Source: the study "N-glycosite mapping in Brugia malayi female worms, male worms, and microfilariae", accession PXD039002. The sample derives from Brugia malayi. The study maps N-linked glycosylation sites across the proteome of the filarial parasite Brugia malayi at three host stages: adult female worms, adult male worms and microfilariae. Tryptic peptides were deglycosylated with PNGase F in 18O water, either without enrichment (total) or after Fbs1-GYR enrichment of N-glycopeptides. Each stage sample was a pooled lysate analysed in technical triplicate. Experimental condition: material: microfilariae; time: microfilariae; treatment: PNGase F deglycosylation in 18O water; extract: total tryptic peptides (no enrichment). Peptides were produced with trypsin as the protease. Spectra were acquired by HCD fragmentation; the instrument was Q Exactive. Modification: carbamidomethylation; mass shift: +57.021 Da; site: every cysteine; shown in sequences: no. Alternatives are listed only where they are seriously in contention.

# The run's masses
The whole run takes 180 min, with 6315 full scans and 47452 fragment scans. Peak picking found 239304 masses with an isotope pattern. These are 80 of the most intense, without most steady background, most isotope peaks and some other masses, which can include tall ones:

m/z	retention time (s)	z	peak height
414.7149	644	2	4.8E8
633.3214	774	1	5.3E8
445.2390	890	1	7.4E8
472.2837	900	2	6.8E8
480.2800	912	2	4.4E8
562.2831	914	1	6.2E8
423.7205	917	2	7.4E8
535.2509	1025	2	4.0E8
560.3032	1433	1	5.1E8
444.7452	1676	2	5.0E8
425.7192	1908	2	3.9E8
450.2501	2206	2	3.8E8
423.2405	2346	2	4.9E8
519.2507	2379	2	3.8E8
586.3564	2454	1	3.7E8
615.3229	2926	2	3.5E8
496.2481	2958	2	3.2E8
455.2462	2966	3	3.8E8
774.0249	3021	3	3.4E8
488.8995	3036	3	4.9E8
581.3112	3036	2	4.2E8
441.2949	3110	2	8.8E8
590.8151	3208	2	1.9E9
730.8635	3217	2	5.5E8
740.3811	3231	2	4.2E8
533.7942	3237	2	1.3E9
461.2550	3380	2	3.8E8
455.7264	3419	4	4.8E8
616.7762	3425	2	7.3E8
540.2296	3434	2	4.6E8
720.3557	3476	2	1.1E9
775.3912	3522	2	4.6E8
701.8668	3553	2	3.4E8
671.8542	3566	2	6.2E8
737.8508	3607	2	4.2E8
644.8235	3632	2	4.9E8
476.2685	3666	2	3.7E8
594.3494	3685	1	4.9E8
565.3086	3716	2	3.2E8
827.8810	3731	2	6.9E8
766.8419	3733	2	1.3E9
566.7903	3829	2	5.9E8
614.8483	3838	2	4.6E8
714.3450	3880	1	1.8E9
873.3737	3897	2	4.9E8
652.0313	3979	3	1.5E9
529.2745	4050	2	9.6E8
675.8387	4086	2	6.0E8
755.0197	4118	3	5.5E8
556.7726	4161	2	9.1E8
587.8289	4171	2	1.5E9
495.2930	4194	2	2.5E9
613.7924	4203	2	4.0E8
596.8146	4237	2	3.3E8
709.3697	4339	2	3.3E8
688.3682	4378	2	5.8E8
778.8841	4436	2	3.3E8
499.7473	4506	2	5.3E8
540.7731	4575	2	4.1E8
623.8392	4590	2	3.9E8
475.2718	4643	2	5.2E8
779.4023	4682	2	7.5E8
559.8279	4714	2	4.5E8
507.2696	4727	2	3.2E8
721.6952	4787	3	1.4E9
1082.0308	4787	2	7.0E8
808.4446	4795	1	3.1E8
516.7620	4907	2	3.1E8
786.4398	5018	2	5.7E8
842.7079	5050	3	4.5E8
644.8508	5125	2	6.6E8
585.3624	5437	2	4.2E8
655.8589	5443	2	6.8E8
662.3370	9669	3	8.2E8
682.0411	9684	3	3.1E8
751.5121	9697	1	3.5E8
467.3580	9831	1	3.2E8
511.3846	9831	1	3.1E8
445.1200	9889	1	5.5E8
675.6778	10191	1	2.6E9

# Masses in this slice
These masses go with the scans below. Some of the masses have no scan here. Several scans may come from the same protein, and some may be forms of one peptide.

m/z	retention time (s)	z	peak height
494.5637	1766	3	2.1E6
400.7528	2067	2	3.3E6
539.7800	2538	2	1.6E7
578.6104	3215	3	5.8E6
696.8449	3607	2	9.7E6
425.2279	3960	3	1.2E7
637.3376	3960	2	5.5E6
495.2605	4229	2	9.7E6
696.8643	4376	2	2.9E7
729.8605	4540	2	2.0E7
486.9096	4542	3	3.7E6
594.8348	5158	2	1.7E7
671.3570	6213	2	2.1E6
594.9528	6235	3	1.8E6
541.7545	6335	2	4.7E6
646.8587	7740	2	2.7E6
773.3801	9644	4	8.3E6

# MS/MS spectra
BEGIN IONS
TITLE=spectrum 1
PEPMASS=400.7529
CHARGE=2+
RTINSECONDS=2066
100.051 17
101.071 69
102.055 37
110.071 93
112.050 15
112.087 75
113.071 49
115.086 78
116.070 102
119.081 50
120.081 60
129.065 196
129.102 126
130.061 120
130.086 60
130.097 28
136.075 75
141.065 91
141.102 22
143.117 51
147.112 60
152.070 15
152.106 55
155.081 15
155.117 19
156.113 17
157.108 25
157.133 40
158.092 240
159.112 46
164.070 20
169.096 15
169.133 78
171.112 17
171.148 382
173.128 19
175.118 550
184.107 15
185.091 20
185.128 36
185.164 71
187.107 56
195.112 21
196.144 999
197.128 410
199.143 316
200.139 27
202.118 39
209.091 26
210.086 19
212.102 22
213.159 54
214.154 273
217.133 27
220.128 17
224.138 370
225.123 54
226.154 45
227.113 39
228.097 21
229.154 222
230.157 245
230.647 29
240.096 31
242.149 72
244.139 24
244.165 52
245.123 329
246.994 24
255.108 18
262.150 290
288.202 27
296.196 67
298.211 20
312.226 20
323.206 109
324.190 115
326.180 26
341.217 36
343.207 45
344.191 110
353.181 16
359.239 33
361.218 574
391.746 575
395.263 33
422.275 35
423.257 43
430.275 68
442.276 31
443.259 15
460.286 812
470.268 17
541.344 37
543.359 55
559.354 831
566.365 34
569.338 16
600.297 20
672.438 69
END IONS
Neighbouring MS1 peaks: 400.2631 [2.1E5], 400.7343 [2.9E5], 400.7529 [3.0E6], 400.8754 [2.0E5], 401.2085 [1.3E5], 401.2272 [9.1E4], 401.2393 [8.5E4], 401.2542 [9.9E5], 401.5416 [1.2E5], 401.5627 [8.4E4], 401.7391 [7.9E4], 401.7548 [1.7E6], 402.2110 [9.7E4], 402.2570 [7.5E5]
Putative peptide: QLVVVSR, secure
Protein: Large ribosomal subunit protein uL16 (bma-rpl-10.2, A0A0J9XX34)
Peak labels: 101.071 (a1) | 112.087 (Imm-R-NH3) | 157.108 (y1-H2O) | 158.092 (y1-NH3) | 159.112 (int(VS-CO)) | 169.096 (int(VS-H2O)) | 171.148 (int(VV-CO)) | 175.118 (y1) | 185.164 (int(LV-CO)) | 187.107 (int(VS)) | 199.143 (int(VV)) | 213.159 (int(LV)) | 214.154 (a2) | 224.138 (b2-H2O) | 225.123 (b2-NH3) | 230.647 (y4(2+)) | 242.149 (b2) | 244.139 (y2-H2O) | 245.123 (y2-NH3) | 262.150 (y2) | 298.211 (int(VVV)) | 312.226 (int(LVV)) | 323.206 (b3-H2O) | 324.190 (b3-NH3) | 341.217 (b3) | 343.207 (y3-H2O) | 344.191 (y3-NH3) | 361.218 (y3) | 391.746 (p-H2O(2+)) | 422.275 (b4-H2O) | 423.257 (b4-NH3) | 442.276 (y4-H2O) | 443.259 (y4-NH3) | 460.286 (y4) | 541.344 (y5-H2O) | 559.354 (y5) | 672.438 (y6)

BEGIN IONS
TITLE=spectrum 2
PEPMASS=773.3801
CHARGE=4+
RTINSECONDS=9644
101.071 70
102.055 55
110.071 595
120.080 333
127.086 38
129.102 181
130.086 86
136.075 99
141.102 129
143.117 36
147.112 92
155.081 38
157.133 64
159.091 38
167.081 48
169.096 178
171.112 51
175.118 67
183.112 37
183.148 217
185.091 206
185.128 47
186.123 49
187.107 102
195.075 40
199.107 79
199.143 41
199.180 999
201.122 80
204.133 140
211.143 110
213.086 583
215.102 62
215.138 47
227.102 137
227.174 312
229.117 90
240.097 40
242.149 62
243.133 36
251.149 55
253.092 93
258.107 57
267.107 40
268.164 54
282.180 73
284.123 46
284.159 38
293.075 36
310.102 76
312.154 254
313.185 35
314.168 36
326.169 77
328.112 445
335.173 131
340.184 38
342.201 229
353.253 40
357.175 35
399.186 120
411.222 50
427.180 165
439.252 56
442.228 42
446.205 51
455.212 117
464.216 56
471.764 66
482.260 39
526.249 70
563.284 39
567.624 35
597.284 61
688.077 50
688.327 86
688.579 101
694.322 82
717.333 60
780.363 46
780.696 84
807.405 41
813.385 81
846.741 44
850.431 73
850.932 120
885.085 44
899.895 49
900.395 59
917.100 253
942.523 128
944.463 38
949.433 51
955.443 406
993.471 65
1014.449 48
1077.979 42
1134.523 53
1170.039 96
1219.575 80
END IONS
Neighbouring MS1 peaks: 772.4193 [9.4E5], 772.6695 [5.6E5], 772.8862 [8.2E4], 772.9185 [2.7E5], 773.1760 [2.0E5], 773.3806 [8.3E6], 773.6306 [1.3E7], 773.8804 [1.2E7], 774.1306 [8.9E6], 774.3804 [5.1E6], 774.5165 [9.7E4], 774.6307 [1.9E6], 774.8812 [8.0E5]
Putative peptide: LIDPDVVALQEVHDAECLEHLMVEMGK, secure
Protein: Endo/exonuclease/phosphatase domain-containing protein (Bm3374, A0A4E9FXP7)
Peak labels: 101.071 (Imm-Q) | 102.055 (Imm-E) | 110.071 (Imm-H) | 129.102 (y1-H2O) | 130.086 (y1-NH3) | 147.112 (y1) | 186.123 (y2-H2O) | 187.107 (y2-NH3) | 199.180 (a2) | 204.133 (y2) | 227.174 (b2) | 312.154 (int(PDV)) | 313.185 (int(ALQ)) | 314.168 (int(DVV)) | 326.169 (int(IDP)) | 328.112 (int(DPD)) | 335.173 (y3) | 342.201 (b3) | 357.175 (int(QEV)) | 411.222 (int(PDVV)) | 427.180 (int(DPDV)) | 439.252 (b4) | 442.228 (int(ALQE)) | 446.205 (y4-H2O) | 464.216 (y4) | 482.260 (int(PDVVA)) | 563.284 (y5) | 688.077 (y24(4+)) | 688.327 (y24(4+) isotope) | 688.579 (y24(4+) 2nd isotope) | 694.322 (y6) | 780.363 (y20(3+)) | 780.696 (y20(3+) isotope) | 807.405 (y7) | 813.385 (y21(3+)) | 899.895 (y15(2+)) | 900.395 (y15(2+) isotope) | 917.100 (y24(3+)) | 944.463 (y8) | 949.433 (y16(2+)) | 955.443 (y25(3+)) | 1077.979 (y18(2+)) | 1134.523 (y19(2+)) | 1170.039 (y20(2+)) | 1219.575 (y21(2+))

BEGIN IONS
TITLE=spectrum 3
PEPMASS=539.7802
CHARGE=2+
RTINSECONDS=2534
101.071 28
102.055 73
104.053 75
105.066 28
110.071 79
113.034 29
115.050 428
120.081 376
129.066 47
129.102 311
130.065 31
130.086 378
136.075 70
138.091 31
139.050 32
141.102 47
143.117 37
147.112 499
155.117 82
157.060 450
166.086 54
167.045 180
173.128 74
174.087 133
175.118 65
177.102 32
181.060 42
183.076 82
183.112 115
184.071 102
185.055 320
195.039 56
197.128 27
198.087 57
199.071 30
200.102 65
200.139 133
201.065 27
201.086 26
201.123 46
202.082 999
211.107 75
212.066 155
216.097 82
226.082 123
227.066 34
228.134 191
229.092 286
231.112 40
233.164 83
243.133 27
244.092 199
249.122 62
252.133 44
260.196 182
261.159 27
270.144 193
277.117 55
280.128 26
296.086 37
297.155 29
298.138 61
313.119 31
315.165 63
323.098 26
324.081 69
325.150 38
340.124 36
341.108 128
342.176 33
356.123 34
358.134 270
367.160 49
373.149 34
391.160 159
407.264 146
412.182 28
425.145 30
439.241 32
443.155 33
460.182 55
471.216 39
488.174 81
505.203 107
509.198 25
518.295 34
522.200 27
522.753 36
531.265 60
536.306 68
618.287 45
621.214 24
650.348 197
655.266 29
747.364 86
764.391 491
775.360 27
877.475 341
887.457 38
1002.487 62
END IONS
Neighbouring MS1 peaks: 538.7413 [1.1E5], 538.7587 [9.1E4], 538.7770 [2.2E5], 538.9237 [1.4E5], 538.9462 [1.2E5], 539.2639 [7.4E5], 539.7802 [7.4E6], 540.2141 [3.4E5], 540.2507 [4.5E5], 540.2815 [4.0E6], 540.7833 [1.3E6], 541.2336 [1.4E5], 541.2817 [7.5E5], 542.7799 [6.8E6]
Putative peptide: SNINNEFIK, secure
Protein: Bm6893, isoform b (Bm6893, A0A1P6CAI8)
Peak labels: 102.055 (Imm-E) | 120.081 (Imm-F) | 129.102 (y1-H2O) | 130.086 (y1-NH3) | 147.112 (y1) | 174.087 (a2) | 184.071 (b2-H2O) | 185.055 (b2-NH3) | 200.139 (int(NI-CO)) | 202.082 (b2) | 216.097 (int(NE-CO)) | 226.082 (int(NE-H2O)) | 228.134 (int(NI)) | 229.092 (int(NN)) | 233.164 (int(FI-CO)) | 244.092 (int(NE)) | 249.122 (int(EF-CO)) | 260.196 (y2) | 261.159 (int(FI)) | 277.117 (int(EF)) | 297.155 (b3-H2O) | 298.138 (b3-NH3) | 315.165 (b3) | 340.124 (int(NNE-H2O)) | 342.176 (int(NIN)) | 358.134 (int(NNE)) | 373.149 (int(NEF-H2O)) | 391.160 (int(NEF)) | 407.264 (y3) | 412.182 (b4-NH3) | 439.241 (y7(2+)) | 471.216 (int(INNE)) | 505.203 (int(NNEF)) | 518.295 (y4-H2O) | 531.265 (p-NH3(2+)) | 536.306 (y4) | 650.348 (y5) | 655.266 (b6-NH3) | 747.364 (y6-NH3) | 764.391 (y6) | 877.475 (y7)

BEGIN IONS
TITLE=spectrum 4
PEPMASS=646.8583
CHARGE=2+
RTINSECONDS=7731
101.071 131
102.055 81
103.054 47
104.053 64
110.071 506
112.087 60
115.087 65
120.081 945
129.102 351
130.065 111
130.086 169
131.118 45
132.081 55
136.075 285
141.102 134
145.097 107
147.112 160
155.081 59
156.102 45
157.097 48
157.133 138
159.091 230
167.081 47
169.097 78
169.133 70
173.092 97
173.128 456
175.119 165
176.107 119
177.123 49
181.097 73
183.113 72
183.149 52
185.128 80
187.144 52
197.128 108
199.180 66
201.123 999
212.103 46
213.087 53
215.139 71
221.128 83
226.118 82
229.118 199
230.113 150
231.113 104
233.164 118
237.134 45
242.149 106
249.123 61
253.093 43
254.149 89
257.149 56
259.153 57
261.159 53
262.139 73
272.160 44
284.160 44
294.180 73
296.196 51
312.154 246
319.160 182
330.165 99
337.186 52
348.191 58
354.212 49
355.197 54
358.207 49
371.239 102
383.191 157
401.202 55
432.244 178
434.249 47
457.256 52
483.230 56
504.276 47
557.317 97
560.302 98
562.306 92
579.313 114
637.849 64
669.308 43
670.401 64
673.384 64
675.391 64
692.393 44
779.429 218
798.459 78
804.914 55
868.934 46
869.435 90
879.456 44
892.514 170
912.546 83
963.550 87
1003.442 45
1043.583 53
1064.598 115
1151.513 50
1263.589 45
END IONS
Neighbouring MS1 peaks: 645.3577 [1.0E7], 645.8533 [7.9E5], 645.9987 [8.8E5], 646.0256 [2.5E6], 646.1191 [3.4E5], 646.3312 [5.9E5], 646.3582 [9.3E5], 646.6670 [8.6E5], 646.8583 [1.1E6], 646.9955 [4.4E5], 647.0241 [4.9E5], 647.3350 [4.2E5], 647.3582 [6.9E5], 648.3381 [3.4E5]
Putative peptide: DLTALSIFLGDK, secure
Protein: Bm6893, isoform b (Bm6893, A0A1P6CAI8)
Peak labels: 120.081 (Imm-F) | 129.102 (y1-H2O) | 130.086 (y1-NH3) | 147.112 (y1) | 201.123 (a2) | 229.118 (b2) | 254.149 (int(ALS-H2O)) | 262.139 (y2) | 272.160 (int(ALS)) | 312.154 (b3-H2O) | 319.160 (y3) | 330.165 (b3) | 348.191 (int(SIF)) | 383.191 (b4-H2O) | 401.202 (b4) | 432.244 (y4) | 579.313 (y5) | 637.849 (p-H2O(2+)) | 692.393 (y6) | 779.429 (y7) | 892.514 (y8) | 963.550 (y9) | 1064.598 (y10)

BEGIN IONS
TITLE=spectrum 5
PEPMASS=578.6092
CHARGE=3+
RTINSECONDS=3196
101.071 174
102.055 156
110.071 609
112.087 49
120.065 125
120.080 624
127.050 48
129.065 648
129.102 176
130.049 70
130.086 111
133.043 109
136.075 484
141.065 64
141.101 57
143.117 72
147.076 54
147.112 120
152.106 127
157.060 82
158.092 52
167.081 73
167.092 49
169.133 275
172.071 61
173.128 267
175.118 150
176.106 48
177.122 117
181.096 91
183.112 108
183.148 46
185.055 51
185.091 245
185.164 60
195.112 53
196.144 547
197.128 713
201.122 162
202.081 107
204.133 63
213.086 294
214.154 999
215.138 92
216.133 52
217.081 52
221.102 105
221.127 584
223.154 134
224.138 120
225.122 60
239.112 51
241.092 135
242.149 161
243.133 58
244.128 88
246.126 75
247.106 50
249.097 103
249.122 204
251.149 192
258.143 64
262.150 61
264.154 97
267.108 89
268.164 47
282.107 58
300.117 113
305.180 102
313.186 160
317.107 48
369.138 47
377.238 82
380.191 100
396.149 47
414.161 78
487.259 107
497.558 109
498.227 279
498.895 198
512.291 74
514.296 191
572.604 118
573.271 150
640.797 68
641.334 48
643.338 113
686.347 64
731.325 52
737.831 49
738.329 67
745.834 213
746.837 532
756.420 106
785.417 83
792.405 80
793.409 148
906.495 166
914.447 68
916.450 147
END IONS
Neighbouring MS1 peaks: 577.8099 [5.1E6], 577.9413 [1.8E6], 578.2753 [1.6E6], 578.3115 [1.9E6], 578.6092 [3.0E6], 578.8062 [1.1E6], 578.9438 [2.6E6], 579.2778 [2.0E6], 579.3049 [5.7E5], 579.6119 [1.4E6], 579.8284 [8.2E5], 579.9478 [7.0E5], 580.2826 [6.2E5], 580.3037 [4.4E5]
Putative peptide: QIPDSNYCIEHLSR at M+2, favoured
Protein: Bm6893, isoform b (Bm6893, A0A1P6CAI8), if the peptide is right
Peak labels: 101.071 (a1) | 102.055 (Imm-E) | 110.071 (Imm-H) | 112.087 (Imm-R-NH3) | 133.043 (Imm-C(cam)) | 136.075 (Imm-Y) | 158.092 (y1-NH3) | 175.118 (y1) | 214.154 (a2) | 224.138 (b2-H2O) | 225.122 (b2-NH3) | 242.149 (b2) | 262.150 (y2) | 282.107 (int(PDS-H2O)) | 300.117 (int(PDS)) | 317.107 (int(DSN)) | 380.191 (int(IEH)) | 414.161 (int(PDSN)) | 497.558 (y12(3+)) | 512.291 (y4) | 641.334 (y5) | 745.834 (y12(2+)) | 914.447 (y7)

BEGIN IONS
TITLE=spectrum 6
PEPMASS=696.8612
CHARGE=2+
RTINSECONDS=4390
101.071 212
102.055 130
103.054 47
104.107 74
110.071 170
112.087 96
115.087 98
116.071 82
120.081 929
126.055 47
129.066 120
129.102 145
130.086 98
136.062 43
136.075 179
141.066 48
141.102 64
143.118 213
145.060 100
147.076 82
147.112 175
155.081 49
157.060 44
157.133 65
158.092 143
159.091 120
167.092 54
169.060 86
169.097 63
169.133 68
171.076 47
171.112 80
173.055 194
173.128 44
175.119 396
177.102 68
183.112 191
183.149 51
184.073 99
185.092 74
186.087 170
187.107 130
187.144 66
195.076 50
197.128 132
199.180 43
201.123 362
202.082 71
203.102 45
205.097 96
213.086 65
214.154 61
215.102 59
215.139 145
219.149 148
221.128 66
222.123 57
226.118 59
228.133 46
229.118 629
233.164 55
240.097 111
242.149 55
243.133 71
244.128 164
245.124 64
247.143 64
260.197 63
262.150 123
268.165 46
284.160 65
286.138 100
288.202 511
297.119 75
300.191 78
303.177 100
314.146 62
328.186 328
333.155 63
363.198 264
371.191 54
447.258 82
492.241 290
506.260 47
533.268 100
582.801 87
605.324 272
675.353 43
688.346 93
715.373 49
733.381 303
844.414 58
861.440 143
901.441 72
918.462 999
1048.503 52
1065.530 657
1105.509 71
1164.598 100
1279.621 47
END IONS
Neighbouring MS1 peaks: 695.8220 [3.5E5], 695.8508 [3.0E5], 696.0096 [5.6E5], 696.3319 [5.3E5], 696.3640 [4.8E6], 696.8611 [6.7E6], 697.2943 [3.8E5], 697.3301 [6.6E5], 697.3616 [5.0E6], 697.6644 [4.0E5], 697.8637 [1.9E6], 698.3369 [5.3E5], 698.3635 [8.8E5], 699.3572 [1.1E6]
Putative peptide: LDVFGQQLETSR, secure
Protein: Bm5654, isoform c (Bm5654, A0A1P6C580)
Peak labels: 101.071 (Imm-Q) | 102.055 (Imm-E) | 112.087 (Imm-R-NH3) | 120.081 (Imm-F) | 158.092 (y1-NH3) | 175.119 (y1) | 177.102 (int(FG-CO)) | 186.087 (int(GQ)) | 187.107 (int(DV-CO)) | 201.123 (a2) | 205.097 (int(FG)) | 214.154 (int(QL-CO)) | 215.102 (int(DV)) | 215.139 (int(LE-CO)) | 219.149 (int(VF-CO)) | 229.118 (b2) | 242.149 (int(QL)) | 243.133 (int(LE)) | 245.124 (y2-NH3) | 247.143 (int(VF)) | 262.150 (y2) | 300.191 (a3) | 314.146 (int(GQQ)) | 328.186 (b3) | 333.155 (int(FGQ)) | 363.198 (y3) | 371.191 (int(QLE)) | 492.241 (y4) | 533.268 (y9(2+)) | 582.801 (y10(2+)) | 605.324 (y5) | 688.346 (p-NH3(2+)) | 715.373 (y6-H2O) | 733.381 (y6) | 844.414 (y7-NH3) | 861.440 (y7) | 901.441 (y8-NH3) | 918.462 (y8) | 1048.503 (y9-NH3) | 1065.530 (y9) | 1164.598 (y10) | 1279.621 (y11)

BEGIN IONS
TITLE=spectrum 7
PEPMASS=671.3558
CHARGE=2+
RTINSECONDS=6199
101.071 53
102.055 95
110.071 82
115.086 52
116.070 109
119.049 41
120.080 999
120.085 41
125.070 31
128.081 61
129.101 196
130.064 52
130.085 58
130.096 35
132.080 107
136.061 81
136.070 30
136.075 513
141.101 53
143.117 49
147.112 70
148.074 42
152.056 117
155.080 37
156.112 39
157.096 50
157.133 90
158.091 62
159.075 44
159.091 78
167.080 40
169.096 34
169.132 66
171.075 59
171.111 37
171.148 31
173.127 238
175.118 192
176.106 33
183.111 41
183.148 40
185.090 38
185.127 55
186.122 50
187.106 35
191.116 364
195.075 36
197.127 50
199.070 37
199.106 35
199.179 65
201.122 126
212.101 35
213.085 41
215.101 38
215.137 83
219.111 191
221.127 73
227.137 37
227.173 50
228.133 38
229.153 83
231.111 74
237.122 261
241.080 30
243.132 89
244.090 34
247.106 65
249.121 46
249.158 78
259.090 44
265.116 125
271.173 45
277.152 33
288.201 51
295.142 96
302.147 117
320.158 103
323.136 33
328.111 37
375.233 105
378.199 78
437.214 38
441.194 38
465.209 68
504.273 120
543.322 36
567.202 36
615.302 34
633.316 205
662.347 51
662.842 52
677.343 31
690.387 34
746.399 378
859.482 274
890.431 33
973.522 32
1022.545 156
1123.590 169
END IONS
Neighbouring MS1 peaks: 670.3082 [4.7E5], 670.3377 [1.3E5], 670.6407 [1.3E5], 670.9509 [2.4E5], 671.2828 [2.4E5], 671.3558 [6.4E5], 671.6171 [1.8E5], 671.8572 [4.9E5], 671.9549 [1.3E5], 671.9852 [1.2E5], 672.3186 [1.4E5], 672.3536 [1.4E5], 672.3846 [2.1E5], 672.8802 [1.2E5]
Putative peptide: AFTYLLEESIR, secure
Protein: Bm6893, isoform b (Bm6893, A0A1P6CAI8)
Peak labels: 102.055 (Imm-E) | 120.080 (Imm-F) | 136.075 (Imm-Y) | 158.091 (y1-NH3) | 173.127 (int(SI-CO)) | 175.118 (y1) | 183.111 (int(SI-H2O)) | 191.116 (a2) | 199.179 (int(LL-CO)) | 201.122 (int(SI)) | 215.137 (int(LE-CO)) | 219.111 (b2) | 221.127 (int(FT-CO)) | 227.173 (int(LL)) | 231.111 (int(FT-H2O)) | 237.122 (int(TY-CO)) | 241.080 (int(EE-H2O)) | 243.132 (int(LE)) | 247.106 (int(TY-H2O)) | 249.121 (int(FT)) | 249.158 (int(YL-CO)) | 259.090 (int(EE)) | 265.116 (int(TY)) | 271.173 (y2-NH3) | 277.152 (int(YL)) | 288.201 (y2) | 302.147 (b3-H2O) | 320.158 (b3) | 375.233 (y3) | 378.199 (int(TYL)) | 465.209 (b4-H2O) | 504.273 (y4) | 615.302 (y5-H2O) | 633.316 (y5) | 662.347 (p-H2O(2+)) | 662.842 (p-NH3(2+)) | 746.399 (y6) | 859.482 (y7) | 1022.545 (y8) | 1123.590 (y9)

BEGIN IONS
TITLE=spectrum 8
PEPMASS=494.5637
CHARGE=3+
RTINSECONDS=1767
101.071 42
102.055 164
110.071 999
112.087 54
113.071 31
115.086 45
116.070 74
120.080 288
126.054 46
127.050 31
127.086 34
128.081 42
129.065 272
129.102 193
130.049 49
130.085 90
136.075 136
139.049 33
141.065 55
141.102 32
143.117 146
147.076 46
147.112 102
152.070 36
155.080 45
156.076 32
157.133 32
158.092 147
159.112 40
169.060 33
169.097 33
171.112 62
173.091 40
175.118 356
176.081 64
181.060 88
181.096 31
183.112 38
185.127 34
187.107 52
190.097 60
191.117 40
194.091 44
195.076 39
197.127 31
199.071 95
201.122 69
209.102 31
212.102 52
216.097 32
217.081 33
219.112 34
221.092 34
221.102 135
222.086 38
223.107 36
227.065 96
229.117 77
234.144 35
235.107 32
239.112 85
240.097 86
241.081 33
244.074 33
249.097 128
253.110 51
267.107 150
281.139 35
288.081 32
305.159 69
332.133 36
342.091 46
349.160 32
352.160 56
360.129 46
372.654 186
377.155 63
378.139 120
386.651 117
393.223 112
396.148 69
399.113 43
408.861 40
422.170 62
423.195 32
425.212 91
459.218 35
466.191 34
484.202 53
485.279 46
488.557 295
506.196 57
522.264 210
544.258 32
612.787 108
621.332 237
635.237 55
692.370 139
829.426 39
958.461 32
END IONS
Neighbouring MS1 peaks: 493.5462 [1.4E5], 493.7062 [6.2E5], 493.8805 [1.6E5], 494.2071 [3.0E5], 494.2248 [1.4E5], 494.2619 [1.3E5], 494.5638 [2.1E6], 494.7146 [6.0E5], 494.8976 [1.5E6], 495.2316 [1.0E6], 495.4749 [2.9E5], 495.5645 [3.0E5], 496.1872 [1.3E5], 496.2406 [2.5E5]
Putative peptide: EQHEEHAVEAFR, secure
Protein: Large ribosomal subunit protein uL16 (bma-rpl-10.2, A0A0J9XX34)
Peak labels: 101.071 (Imm-Q) | 102.055 (a1) | 110.071 (Imm-H) | 112.087 (Imm-R-NH3) | 120.080 (Imm-F) | 143.117 (int(AV-CO)) | 158.092 (y1-NH3) | 171.112 (int(AV)) | 175.118 (y1) | 191.117 (int(AF-CO)) | 201.122 (int(VE-CO)) | 209.102 (int(HA)) | 219.112 (int(AF)) | 229.117 (int(VE)) | 239.112 (int(HE-CO)) | 240.097 (b2-H2O) | 241.081 (b2-NH3) | 249.097 (int(HE-H2O)) | 267.107 (int(HE)) | 305.159 (y2-NH3) | 377.155 (b3-H2O) | 378.139 (b3-NH3) | 386.651 (b6-H2O(2+)) | 393.223 (y3) | 396.148 (int(HEE)) | 408.861 (y10(3+)) | 422.170 (b7-H2O(2+)) | 488.557 (p-H2O(3+)) | 506.196 (b4-H2O) | 522.264 (y4) | 544.258 (y9(2+)) | 612.787 (y10(2+)) | 621.332 (y5) | 635.237 (b5-H2O) | 692.370 (y6) | 829.426 (y7) | 958.461 (y8)

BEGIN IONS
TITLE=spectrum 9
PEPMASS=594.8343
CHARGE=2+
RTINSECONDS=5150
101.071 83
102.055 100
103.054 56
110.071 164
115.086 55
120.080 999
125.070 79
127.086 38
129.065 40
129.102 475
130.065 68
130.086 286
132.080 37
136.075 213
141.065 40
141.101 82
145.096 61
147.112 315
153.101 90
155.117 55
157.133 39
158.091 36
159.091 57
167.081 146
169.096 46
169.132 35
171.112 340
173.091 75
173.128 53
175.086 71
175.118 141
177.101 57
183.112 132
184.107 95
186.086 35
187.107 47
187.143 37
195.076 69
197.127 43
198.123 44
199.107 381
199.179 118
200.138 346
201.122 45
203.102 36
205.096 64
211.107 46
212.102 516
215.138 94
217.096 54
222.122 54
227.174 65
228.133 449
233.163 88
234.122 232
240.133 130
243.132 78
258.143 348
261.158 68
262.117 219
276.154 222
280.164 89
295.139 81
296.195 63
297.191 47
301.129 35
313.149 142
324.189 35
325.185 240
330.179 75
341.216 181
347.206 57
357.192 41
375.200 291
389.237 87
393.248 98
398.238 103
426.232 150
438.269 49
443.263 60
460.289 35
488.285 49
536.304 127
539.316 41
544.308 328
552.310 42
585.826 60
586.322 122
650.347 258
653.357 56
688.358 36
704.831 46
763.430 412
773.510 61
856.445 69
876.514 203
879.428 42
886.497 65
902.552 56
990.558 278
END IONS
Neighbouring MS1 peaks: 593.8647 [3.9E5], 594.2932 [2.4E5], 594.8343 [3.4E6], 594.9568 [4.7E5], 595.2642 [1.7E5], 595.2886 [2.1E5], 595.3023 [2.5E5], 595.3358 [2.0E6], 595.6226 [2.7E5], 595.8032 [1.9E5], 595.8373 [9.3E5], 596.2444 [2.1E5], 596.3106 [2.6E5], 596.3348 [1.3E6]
Putative peptide: TPNLINFIEK, secure
Protein: Bm6893, isoform b (Bm6893, A0A1P6CAI8)
Peak labels: 102.055 (Imm-E) | 120.080 (Imm-F) | 129.102 (y1-H2O) | 130.086 (y1-NH3) | 147.112 (y1) | 171.112 (a2) | 184.107 (int(PN-CO)) | 199.107 (b2) | 199.179 (int(LI-CO)) | 200.138 (int(NL-CO)) | 212.102 (int(PN)) | 215.138 (int(IE-CO)) | 227.174 (int(LI)) | 228.133 (int(NL)) | 233.163 (int(FI-CO)) | 234.122 (int(NF-CO)) | 243.132 (int(IE)) | 258.143 (y2-H2O) | 261.158 (int(FI)) | 262.117 (int(NF)) | 276.154 (y2) | 295.139 (b3-H2O) | 313.149 (b3) | 325.185 (int(PNL)) | 341.216 (int(NLI)) | 375.200 (int(INF)) | 389.237 (y3) | 398.238 (a4) | 426.232 (b4) | 438.269 (int(PNLI)) | 488.285 (int(LINF)) | 536.304 (y4) | 539.316 (b5) | 544.308 (y9(2+)) | 552.310 (int(PNLIN)) | 585.826 (p-H2O(2+)) | 586.322 (p-NH3(2+)) | 650.347 (y5) | 653.357 (b6) | 763.430 (y6) | 876.514 (y7) | 990.558 (y8)

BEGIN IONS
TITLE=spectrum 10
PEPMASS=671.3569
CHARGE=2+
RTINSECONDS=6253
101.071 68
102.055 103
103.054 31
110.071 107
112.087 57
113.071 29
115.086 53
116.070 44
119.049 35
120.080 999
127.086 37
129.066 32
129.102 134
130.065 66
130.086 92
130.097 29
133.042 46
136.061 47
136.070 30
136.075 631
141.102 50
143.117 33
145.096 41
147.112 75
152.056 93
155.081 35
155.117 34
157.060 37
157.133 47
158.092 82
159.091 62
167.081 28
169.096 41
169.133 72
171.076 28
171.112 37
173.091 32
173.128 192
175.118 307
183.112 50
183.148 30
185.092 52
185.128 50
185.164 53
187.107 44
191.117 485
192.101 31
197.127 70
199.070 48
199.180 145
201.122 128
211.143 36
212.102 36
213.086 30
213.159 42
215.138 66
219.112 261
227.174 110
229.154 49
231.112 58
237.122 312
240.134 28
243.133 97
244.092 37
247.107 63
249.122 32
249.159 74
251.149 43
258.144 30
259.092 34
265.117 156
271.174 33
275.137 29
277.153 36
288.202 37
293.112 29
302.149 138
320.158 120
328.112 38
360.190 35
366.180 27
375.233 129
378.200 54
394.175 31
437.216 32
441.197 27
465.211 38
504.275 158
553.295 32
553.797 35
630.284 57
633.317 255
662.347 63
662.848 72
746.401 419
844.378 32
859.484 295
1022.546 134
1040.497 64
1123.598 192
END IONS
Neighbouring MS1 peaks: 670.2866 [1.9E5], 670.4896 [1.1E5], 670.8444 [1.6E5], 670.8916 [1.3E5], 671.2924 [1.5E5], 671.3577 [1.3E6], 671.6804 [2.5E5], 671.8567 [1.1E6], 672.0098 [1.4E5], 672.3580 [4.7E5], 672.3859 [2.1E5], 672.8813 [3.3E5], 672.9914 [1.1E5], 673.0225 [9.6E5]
Same precursor as scan 7. Recurring here: scan 7's y2, y3, y4, y5, y6, y7, y8 and y9.
Putative peptide: AFTYLLEESIR, secure
Protein: Bm6893, isoform b (Bm6893, A0A1P6CAI8)
Peak labels: 102.055 (Imm-E) | 112.087 (Imm-R-NH3) | 120.080 (Imm-F) | 136.075 (Imm-Y) | 158.092 (y1-NH3) | 173.128 (int(SI-CO)) | 175.118 (y1) | 183.112 (int(SI-H2O)) | 191.117 (a2) | 199.180 (int(LL-CO)) | 201.122 (int(SI)) | 215.138 (int(LE-CO)) | 219.112 (b2) | 227.174 (int(LL)) | 231.112 (int(FT-H2O)) | 237.122 (int(TY-CO)) | 243.133 (int(LE)) | 247.107 (int(TY-H2O)) | 249.122 (int(FT)) | 249.159 (int(YL-CO)) | 259.092 (int(EE)) | 265.117 (int(TY)) | 271.174 (y2-NH3) | 277.153 (int(YL)) | 288.202 (y2) | 302.149 (b3-H2O) | 320.158 (b3) | 360.190 (int(TYL-H2O)) | 375.233 (y3) | 378.200 (int(TYL)) | 465.211 (b4-H2O) | 504.275 (y4) | 553.295 (y9-H2O(2+)) | 553.797 (y9-H2O(2+) isotope) | 633.317 (y5) | 662.347 (p-H2O(2+)) | 662.848 (p-H2O(2+) isotope) | 746.401 (y6) | 859.484 (y7) | 1022.546 (y8) | 1123.598 (y9)

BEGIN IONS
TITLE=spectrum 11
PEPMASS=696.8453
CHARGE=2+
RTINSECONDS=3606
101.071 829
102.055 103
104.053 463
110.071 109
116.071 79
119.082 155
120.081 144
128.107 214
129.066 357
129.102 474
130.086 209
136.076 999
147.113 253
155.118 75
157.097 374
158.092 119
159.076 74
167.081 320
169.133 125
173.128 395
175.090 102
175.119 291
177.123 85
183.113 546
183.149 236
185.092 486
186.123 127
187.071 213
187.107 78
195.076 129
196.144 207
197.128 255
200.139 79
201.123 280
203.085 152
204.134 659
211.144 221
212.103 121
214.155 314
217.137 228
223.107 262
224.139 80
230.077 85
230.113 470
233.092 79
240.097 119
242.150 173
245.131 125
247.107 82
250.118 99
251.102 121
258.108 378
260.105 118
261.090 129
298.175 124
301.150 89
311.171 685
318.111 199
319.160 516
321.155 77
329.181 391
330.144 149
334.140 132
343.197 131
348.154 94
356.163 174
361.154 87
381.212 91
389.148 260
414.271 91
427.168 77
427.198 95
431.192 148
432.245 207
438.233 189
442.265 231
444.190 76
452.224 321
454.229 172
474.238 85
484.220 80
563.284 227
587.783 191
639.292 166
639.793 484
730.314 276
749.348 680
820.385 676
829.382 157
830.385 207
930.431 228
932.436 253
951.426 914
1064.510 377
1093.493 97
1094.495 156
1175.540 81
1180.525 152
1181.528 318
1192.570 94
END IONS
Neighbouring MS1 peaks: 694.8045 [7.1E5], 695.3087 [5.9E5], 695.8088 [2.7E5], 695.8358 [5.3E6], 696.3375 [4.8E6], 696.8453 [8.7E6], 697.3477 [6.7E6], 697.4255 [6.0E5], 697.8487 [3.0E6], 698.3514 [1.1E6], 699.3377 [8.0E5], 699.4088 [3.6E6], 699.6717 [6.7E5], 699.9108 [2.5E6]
Putative peptide: VTQIMAGEMIDGK, secure
Protein: Endo/exonuclease/phosphatase domain-containing protein (Bm3374, A0A4E9FXP7)
Peak labels: 101.071 (Imm-Q) | 102.055 (Imm-E) | 104.053 (Imm-M) | 129.102 (y1-H2O) | 130.086 (y1-NH3) | 147.113 (y1) | 173.128 (a2) | 183.113 (b2-H2O) | 186.123 (y2-H2O) | 187.107 (y2-NH3) | 201.123 (b2) | 204.134 (y2) | 240.097 (int(AGE-H2O)) | 258.108 (int(AGE)) | 260.105 (int(MAG)) | 301.150 (y3-H2O) | 311.171 (b3-H2O) | 318.111 (int(GEM)) | 319.160 (y3) | 329.181 (b3) | 343.197 (int(TQI)) | 389.148 (int(MAGE)) | 414.271 (a4) | 431.192 (int(GEMI)) | 432.245 (y4) | 442.265 (b4) | 474.238 (int(TQIM)) | 563.284 (y5) | 587.783 (y11-H2O(2+)) | 749.348 (y7) | 820.385 (y8) | 951.426 (y9) | 1064.510 (y10) | 1175.540 (y11-NH3) | 1192.570 (y11)

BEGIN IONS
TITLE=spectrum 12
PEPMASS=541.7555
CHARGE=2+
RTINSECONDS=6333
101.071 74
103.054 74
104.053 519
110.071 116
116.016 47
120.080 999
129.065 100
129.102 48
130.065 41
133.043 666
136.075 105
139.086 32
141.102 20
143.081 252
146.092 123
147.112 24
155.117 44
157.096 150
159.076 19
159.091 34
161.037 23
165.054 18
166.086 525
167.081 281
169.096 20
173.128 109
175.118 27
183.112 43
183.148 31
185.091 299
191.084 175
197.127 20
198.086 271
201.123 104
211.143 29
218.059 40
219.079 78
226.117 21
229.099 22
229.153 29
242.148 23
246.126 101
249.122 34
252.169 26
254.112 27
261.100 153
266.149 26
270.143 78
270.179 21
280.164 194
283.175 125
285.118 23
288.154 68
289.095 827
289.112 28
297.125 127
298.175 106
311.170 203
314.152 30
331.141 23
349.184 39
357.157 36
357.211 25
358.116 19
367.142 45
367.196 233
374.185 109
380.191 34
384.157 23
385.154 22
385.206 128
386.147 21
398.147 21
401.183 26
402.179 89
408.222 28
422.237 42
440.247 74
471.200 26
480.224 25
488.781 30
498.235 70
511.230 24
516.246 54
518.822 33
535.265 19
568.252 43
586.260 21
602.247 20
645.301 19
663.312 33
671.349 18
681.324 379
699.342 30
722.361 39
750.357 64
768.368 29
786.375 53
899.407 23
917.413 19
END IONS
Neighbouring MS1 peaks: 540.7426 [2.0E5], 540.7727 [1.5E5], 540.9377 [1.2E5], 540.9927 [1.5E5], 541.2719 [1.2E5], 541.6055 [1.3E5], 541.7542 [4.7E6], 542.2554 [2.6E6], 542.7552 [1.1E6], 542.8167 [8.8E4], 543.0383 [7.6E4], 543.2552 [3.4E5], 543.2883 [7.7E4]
Putative peptide: AGCIPSLSMF, secure
Protein: Bm6893, isoform b (Bm6893, A0A1P6CAI8)
Peak labels: 101.071 (a2) | 104.053 (Imm-M) | 120.080 (Imm-F) | 129.065 (b2) | 133.043 (Imm-C(cam)) | 157.096 (int(PS-CO)) | 166.086 (y1) | 167.081 (int(PS-H2O)) | 173.128 (int(SL-CO)) | 183.112 (int(SL-H2O)) | 183.148 (int(IP-CO)) | 185.091 (int(PS)) | 191.084 (int(SM-CO)) | 201.123 (int(SL)) | 211.143 (int(IP)) | 218.059 (int(GC)) | 219.079 (int(SM)) | 261.100 (a3) | 270.143 (int(SLS-H2O)) | 280.164 (int(IPS-H2O)) | 288.154 (int(SLS)) | 289.095 (b3) | 297.125 (y2) | 298.175 (int(IPS)) | 331.141 (int(GCI)) | 374.185 (a4) | 384.157 (y3) | 385.206 (int(PSLS)) | 402.179 (b4) | 516.246 (int(PSLSM)) | 568.252 (b6-H2O) | 586.260 (b6) | 663.312 (y6-H2O) | 671.349 (a7) | 681.324 (y6) | 699.342 (b7) | 768.368 (b8-H2O) | 786.375 (b8) | 899.407 (b9-H2O) | 917.413 (b9)

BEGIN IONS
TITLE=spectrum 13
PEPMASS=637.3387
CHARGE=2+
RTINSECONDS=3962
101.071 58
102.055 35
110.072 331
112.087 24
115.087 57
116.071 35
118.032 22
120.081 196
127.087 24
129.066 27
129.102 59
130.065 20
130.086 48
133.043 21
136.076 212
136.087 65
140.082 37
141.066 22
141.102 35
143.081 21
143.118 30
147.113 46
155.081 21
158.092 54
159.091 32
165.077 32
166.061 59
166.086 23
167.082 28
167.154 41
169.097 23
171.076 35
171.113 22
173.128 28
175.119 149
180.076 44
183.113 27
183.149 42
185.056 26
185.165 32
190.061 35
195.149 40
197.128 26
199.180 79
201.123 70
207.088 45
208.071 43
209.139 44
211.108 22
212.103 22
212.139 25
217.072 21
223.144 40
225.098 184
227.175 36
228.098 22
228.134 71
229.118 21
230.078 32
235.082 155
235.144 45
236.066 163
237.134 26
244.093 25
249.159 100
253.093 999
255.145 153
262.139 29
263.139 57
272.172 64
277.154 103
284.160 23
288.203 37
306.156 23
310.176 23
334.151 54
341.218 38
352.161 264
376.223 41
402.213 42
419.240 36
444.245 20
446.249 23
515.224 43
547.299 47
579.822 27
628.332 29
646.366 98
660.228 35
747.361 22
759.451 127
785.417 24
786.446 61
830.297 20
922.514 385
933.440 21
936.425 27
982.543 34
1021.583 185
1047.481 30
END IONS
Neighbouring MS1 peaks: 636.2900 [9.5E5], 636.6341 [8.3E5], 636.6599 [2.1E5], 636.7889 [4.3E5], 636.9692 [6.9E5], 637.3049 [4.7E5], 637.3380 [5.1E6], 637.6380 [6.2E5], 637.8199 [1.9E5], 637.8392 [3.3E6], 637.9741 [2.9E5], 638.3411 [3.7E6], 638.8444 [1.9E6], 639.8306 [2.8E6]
Putative peptide: DHVYLVQFPR, secure
Protein: Bm6893, isoform b (Bm6893, A0A1P6CAI8)
Peak labels: 101.071 (Imm-Q) | 110.072 (Imm-H) | 112.087 (Imm-R-NH3) | 120.081 (Imm-F) | 136.076 (Imm-Y) | 158.092 (y1-NH3) | 175.119 (y1) | 209.139 (int(HV-CO)) | 225.098 (a2) | 228.134 (int(VQ)) | 235.082 (b2-H2O) | 235.144 (int(VY-CO)) | 237.134 (int(HV)) | 249.159 (int(YL-CO)) | 253.093 (b2) | 255.145 (y2-NH3) | 263.139 (int(VY)) | 272.172 (y2) | 277.154 (int(YL)) | 334.151 (b3-H2O) | 341.218 (int(LVQ)) | 352.161 (b3) | 376.223 (int(VYL)) | 402.213 (y3-NH3) | 419.240 (y3) | 515.224 (b4) | 547.299 (y4) | 579.822 (y9(2+)) | 628.332 (p-H2O(2+)) | 646.366 (y5) | 759.451 (y6) | 922.514 (y7) | 1021.583 (y8)

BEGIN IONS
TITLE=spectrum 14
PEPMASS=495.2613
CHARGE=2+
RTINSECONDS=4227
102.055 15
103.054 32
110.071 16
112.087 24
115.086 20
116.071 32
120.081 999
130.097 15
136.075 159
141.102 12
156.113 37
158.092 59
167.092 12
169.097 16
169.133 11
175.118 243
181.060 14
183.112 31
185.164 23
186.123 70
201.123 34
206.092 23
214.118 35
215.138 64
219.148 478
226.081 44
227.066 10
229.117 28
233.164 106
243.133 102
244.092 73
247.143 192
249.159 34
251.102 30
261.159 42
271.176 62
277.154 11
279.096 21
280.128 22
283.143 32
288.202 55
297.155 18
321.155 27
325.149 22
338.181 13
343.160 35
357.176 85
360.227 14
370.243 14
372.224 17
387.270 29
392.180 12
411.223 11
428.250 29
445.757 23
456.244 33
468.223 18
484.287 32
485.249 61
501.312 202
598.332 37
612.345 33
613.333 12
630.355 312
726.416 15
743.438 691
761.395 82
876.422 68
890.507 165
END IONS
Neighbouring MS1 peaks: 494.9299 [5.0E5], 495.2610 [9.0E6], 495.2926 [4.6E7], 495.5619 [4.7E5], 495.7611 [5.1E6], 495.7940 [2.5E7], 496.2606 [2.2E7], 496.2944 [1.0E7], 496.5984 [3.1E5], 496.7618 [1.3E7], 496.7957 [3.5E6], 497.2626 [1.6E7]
Putative peptide: IDYIFYR, probable
Protein: Endo/exonuclease/phosphatase domain-containing protein (Bm3374, A0A4E9FXP7)
Peak labels: 112.087 (Imm-R-NH3) | 120.081 (Imm-F) | 136.075 (Imm-Y) | 158.092 (y1-NH3) | 175.118 (y1) | 201.123 (a2) | 229.117 (b2) | 321.155 (y2-NH3) | 338.181 (y2) | 392.180 (b3) | 468.223 (y3-NH3) | 485.249 (y3) | 598.332 (y4) | 761.395 (y5) | 876.422 (y6)
Likely co-fragmented peptide: VFLENVIR, charge 2, m/z 495.29; its peaks: 247.143 (b2) | 288.202 (y2) | 360.227 (b3) | 387.270 (y3) | 501.312 (y4) | 630.355 (y5) | 743.438 (y6) | 890.507 (y7)

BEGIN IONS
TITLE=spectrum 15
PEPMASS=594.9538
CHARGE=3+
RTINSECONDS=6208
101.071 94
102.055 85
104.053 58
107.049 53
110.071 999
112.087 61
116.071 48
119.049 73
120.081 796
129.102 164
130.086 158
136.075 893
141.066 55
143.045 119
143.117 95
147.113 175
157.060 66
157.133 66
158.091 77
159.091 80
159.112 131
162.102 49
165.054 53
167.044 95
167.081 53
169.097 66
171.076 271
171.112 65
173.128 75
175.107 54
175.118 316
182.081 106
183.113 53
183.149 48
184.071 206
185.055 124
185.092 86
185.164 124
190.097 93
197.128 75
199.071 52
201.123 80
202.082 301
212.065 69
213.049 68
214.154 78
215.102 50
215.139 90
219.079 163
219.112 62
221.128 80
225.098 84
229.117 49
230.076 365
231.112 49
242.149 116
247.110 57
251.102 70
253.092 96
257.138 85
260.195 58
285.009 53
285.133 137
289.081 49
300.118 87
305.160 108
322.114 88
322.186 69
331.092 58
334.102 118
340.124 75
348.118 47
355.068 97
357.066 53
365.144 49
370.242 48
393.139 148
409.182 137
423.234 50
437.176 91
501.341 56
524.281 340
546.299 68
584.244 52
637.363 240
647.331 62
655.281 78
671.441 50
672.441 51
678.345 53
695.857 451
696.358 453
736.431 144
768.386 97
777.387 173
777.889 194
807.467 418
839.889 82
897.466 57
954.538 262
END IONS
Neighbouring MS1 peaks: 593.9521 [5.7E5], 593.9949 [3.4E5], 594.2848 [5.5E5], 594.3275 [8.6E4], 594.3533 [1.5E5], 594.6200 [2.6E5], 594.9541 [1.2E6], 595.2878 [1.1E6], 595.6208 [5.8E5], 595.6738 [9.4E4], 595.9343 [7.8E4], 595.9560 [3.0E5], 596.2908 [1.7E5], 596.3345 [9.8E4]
Putative peptide: NDYPSDHFAVITTFR, secure
Protein: Endo/exonuclease/phosphatase domain-containing protein (Bm3374, A0A4E9FXP7)
Peak labels: 110.071 (Imm-H) | 112.087 (Imm-R-NH3) | 120.081 (Imm-F) | 136.075 (Imm-Y) | 143.117 (int(AV-CO)) | 158.091 (y1-NH3) | 167.081 (int(PS-H2O)) | 171.112 (int(AV)) | 175.118 (y1) | 185.092 (int(PS)) | 197.128 (int(IT-H2O)) | 202.082 (a2) | 212.065 (b2-H2O) | 213.049 (b2-NH3) | 215.139 (int(IT)) | 219.112 (int(FA)) | 225.098 (int(DH-CO)) | 230.076 (b2) | 253.092 (int(DH)) | 257.138 (int(HF-CO)) | 285.133 (int(HF)) | 300.118 (int(PSD)) | 305.160 (y2-NH3) | 322.114 (int(SDH-H2O)) | 322.186 (y2) | 340.124 (int(SDH)) | 365.144 (a3) | 393.139 (b3) | 423.234 (y3) | 437.176 (int(PSDH)) | 524.281 (y4) | 546.299 (y9(2+)) | 584.244 (int(PSDHF)) | 637.363 (y5) | 647.331 (y11(2+)) | 655.281 (int(PSDHFA)) | 695.857 (y12(2+)) | 696.358 (y12(2+) isotope) | 736.431 (y6) | 768.386 (y13-H2O(2+)) | 777.387 (y13(2+)) | 777.889 (y13(2+) isotope) | 807.467 (y7) | 954.538 (y8)

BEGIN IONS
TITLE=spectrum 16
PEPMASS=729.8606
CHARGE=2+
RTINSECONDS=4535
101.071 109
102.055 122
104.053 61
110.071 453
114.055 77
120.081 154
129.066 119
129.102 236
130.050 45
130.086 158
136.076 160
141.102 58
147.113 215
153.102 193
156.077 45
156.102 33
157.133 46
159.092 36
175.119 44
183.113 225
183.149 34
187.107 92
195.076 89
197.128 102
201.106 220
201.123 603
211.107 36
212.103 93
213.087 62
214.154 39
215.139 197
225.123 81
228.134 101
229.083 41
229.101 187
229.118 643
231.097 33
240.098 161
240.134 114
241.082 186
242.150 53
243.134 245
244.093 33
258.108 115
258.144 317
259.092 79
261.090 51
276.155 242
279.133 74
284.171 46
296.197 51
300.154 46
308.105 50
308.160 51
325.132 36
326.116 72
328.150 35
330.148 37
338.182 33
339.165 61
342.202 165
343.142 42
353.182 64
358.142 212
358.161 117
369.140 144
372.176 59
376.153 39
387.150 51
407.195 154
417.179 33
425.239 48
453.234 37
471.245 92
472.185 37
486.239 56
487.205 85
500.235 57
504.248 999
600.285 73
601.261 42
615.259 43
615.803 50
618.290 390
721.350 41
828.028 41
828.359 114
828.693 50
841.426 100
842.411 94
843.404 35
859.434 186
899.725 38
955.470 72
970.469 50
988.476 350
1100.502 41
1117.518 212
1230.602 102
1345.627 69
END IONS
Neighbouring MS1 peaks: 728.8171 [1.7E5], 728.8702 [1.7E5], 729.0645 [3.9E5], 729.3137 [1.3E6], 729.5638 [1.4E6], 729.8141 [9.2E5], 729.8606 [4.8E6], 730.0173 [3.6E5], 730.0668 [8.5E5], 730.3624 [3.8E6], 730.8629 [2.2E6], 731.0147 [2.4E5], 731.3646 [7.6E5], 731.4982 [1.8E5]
Putative peptide: IDLEEQLNPMEK, secure
Protein: Bm6893, isoform b (Bm6893, A0A1P6CAI8)
Peak labels: 101.071 (Imm-Q) | 102.055 (Imm-E) | 104.053 (Imm-M) | 129.102 (y1-H2O) | 130.086 (y1-NH3) | 147.113 (y1) | 201.106 (int(PM-CO)) | 201.123 (a2) | 211.107 (b2-H2O) | 212.103 (int(NP)) | 214.154 (int(QL-CO)) | 215.139 (int(LE-CO)) | 225.123 (int(LE-H2O)) | 228.134 (int(LN)) | 229.101 (int(PM)) | 229.118 (b2) | 231.097 (int(EE-CO)) | 240.098 (int(EQ-H2O)) | 241.082 (int(EE-H2O)) | 242.150 (int(QL)) | 243.134 (int(LE)) | 258.108 (int(EQ)) | 258.144 (y2-H2O) | 259.092 (int(EE)) | 261.090 (int(ME)) | 276.155 (y2) | 342.202 (b3) | 343.142 (int(NPM)) | 358.142 (int(PME)) | 358.161 (int(DLE)) | 369.140 (int(EEQ-H2O)) | 372.176 (int(LEE)) | 387.150 (int(EEQ)) | 407.195 (y3) | 453.234 (b4-H2O) | 471.245 (b4) | 472.185 (int(NPME)) | 486.239 (y4-H2O) | 487.205 (int(DLEE)) | 500.235 (int(LEEQ)) | 504.248 (y4) | 600.285 (b5) | 601.261 (y5-NH3) | 615.803 (y10(2+)) | 618.290 (y5) | 721.350 (p-NH3(2+)) | 841.426 (b7) | 842.411 (y7-NH3) | 859.434 (y7) | 955.470 (b8) | 970.469 (y8-H2O) | 988.476 (y8) | 1117.518 (y9) | 1230.602 (y10) | 1345.627 (y11)

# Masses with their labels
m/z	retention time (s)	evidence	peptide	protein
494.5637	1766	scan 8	EQHEEHAVEAFR	bma-rpl-10.2
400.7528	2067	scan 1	QLVVVSR	bma-rpl-10.2
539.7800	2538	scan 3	SNINNEFIK	Bm6893, isoform b (A0A1P6CAI8)
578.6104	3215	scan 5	QIPDSNYCIEHLSR at M+2 (uncertain)	Bm6893, isoform b (A0A1P6CAI8), if the peptide is right
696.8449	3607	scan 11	VTQIMAGEMIDGK	Endo/exonuclease/phosphatase domain-containing protein (A0A4E9FXP7)
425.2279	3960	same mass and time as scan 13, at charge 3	DHVYLVQFPR	Bm6893, isoform b (A0A1P6CAI8)
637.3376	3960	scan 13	DHVYLVQFPR	Bm6893, isoform b (A0A1P6CAI8)
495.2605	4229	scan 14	IDYIFYR	Endo/exonuclease/phosphatase domain-containing protein (A0A4E9FXP7)
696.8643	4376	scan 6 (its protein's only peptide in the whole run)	LDVFGQQLETSR	Bm5654, isoform c (A0A1P6C580) (rests on one peptide)
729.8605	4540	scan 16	IDLEEQLNPMEK	Bm6893, isoform b (A0A1P6CAI8)
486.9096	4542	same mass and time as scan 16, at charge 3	IDLEEQLNPMEK	Bm6893, isoform b (A0A1P6CAI8)
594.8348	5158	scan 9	TPNLINFIEK	Bm6893, isoform b (A0A1P6CAI8)
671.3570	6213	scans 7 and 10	AFTYLLEESIR	Bm6893, isoform b (A0A1P6CAI8)
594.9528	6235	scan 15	NDYPSDHFAVITTFR	Endo/exonuclease/phosphatase domain-containing protein (A0A4E9FXP7)
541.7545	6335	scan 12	AGCIPSLSMF	Bm6893, isoform b (A0A1P6CAI8)
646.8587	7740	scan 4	DLTALSIFLGDK	Bm6893, isoform b (A0A1P6CAI8)
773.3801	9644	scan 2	LIDPDVVALQEVHDAECLEHLMVEMGK	Endo/exonuclease/phosphatase domain-containing protein (A0A4E9FXP7)

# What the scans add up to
- Scans 1 and 8: 2 peptides of Large ribosomal subunit protein uL16 (bma-rpl-10.2, A0A0J9XX34). These scans cover residues 142-153 and 163-169 of its 214 residues.
- Scans 2, 11, 14 and 15: 4 peptides of Endo/exonuclease/phosphatase domain-containing protein (Bm3374, A0A4E9FXP7). These scans cover residues 25-51, 123-135, 244-250 and 277-291 of its 293 residues.
- Scans 3, 4, 7, 9, 10, 12, 13 and 16: 7 peptides of Bm6893, isoform b (Bm6893, A0A1P6CAI8). These scans cover residues 14-33, 49-57, 90-101, 106-116, 184-195 and 235-244 of its 276 residues. Scan 5 may belong here too.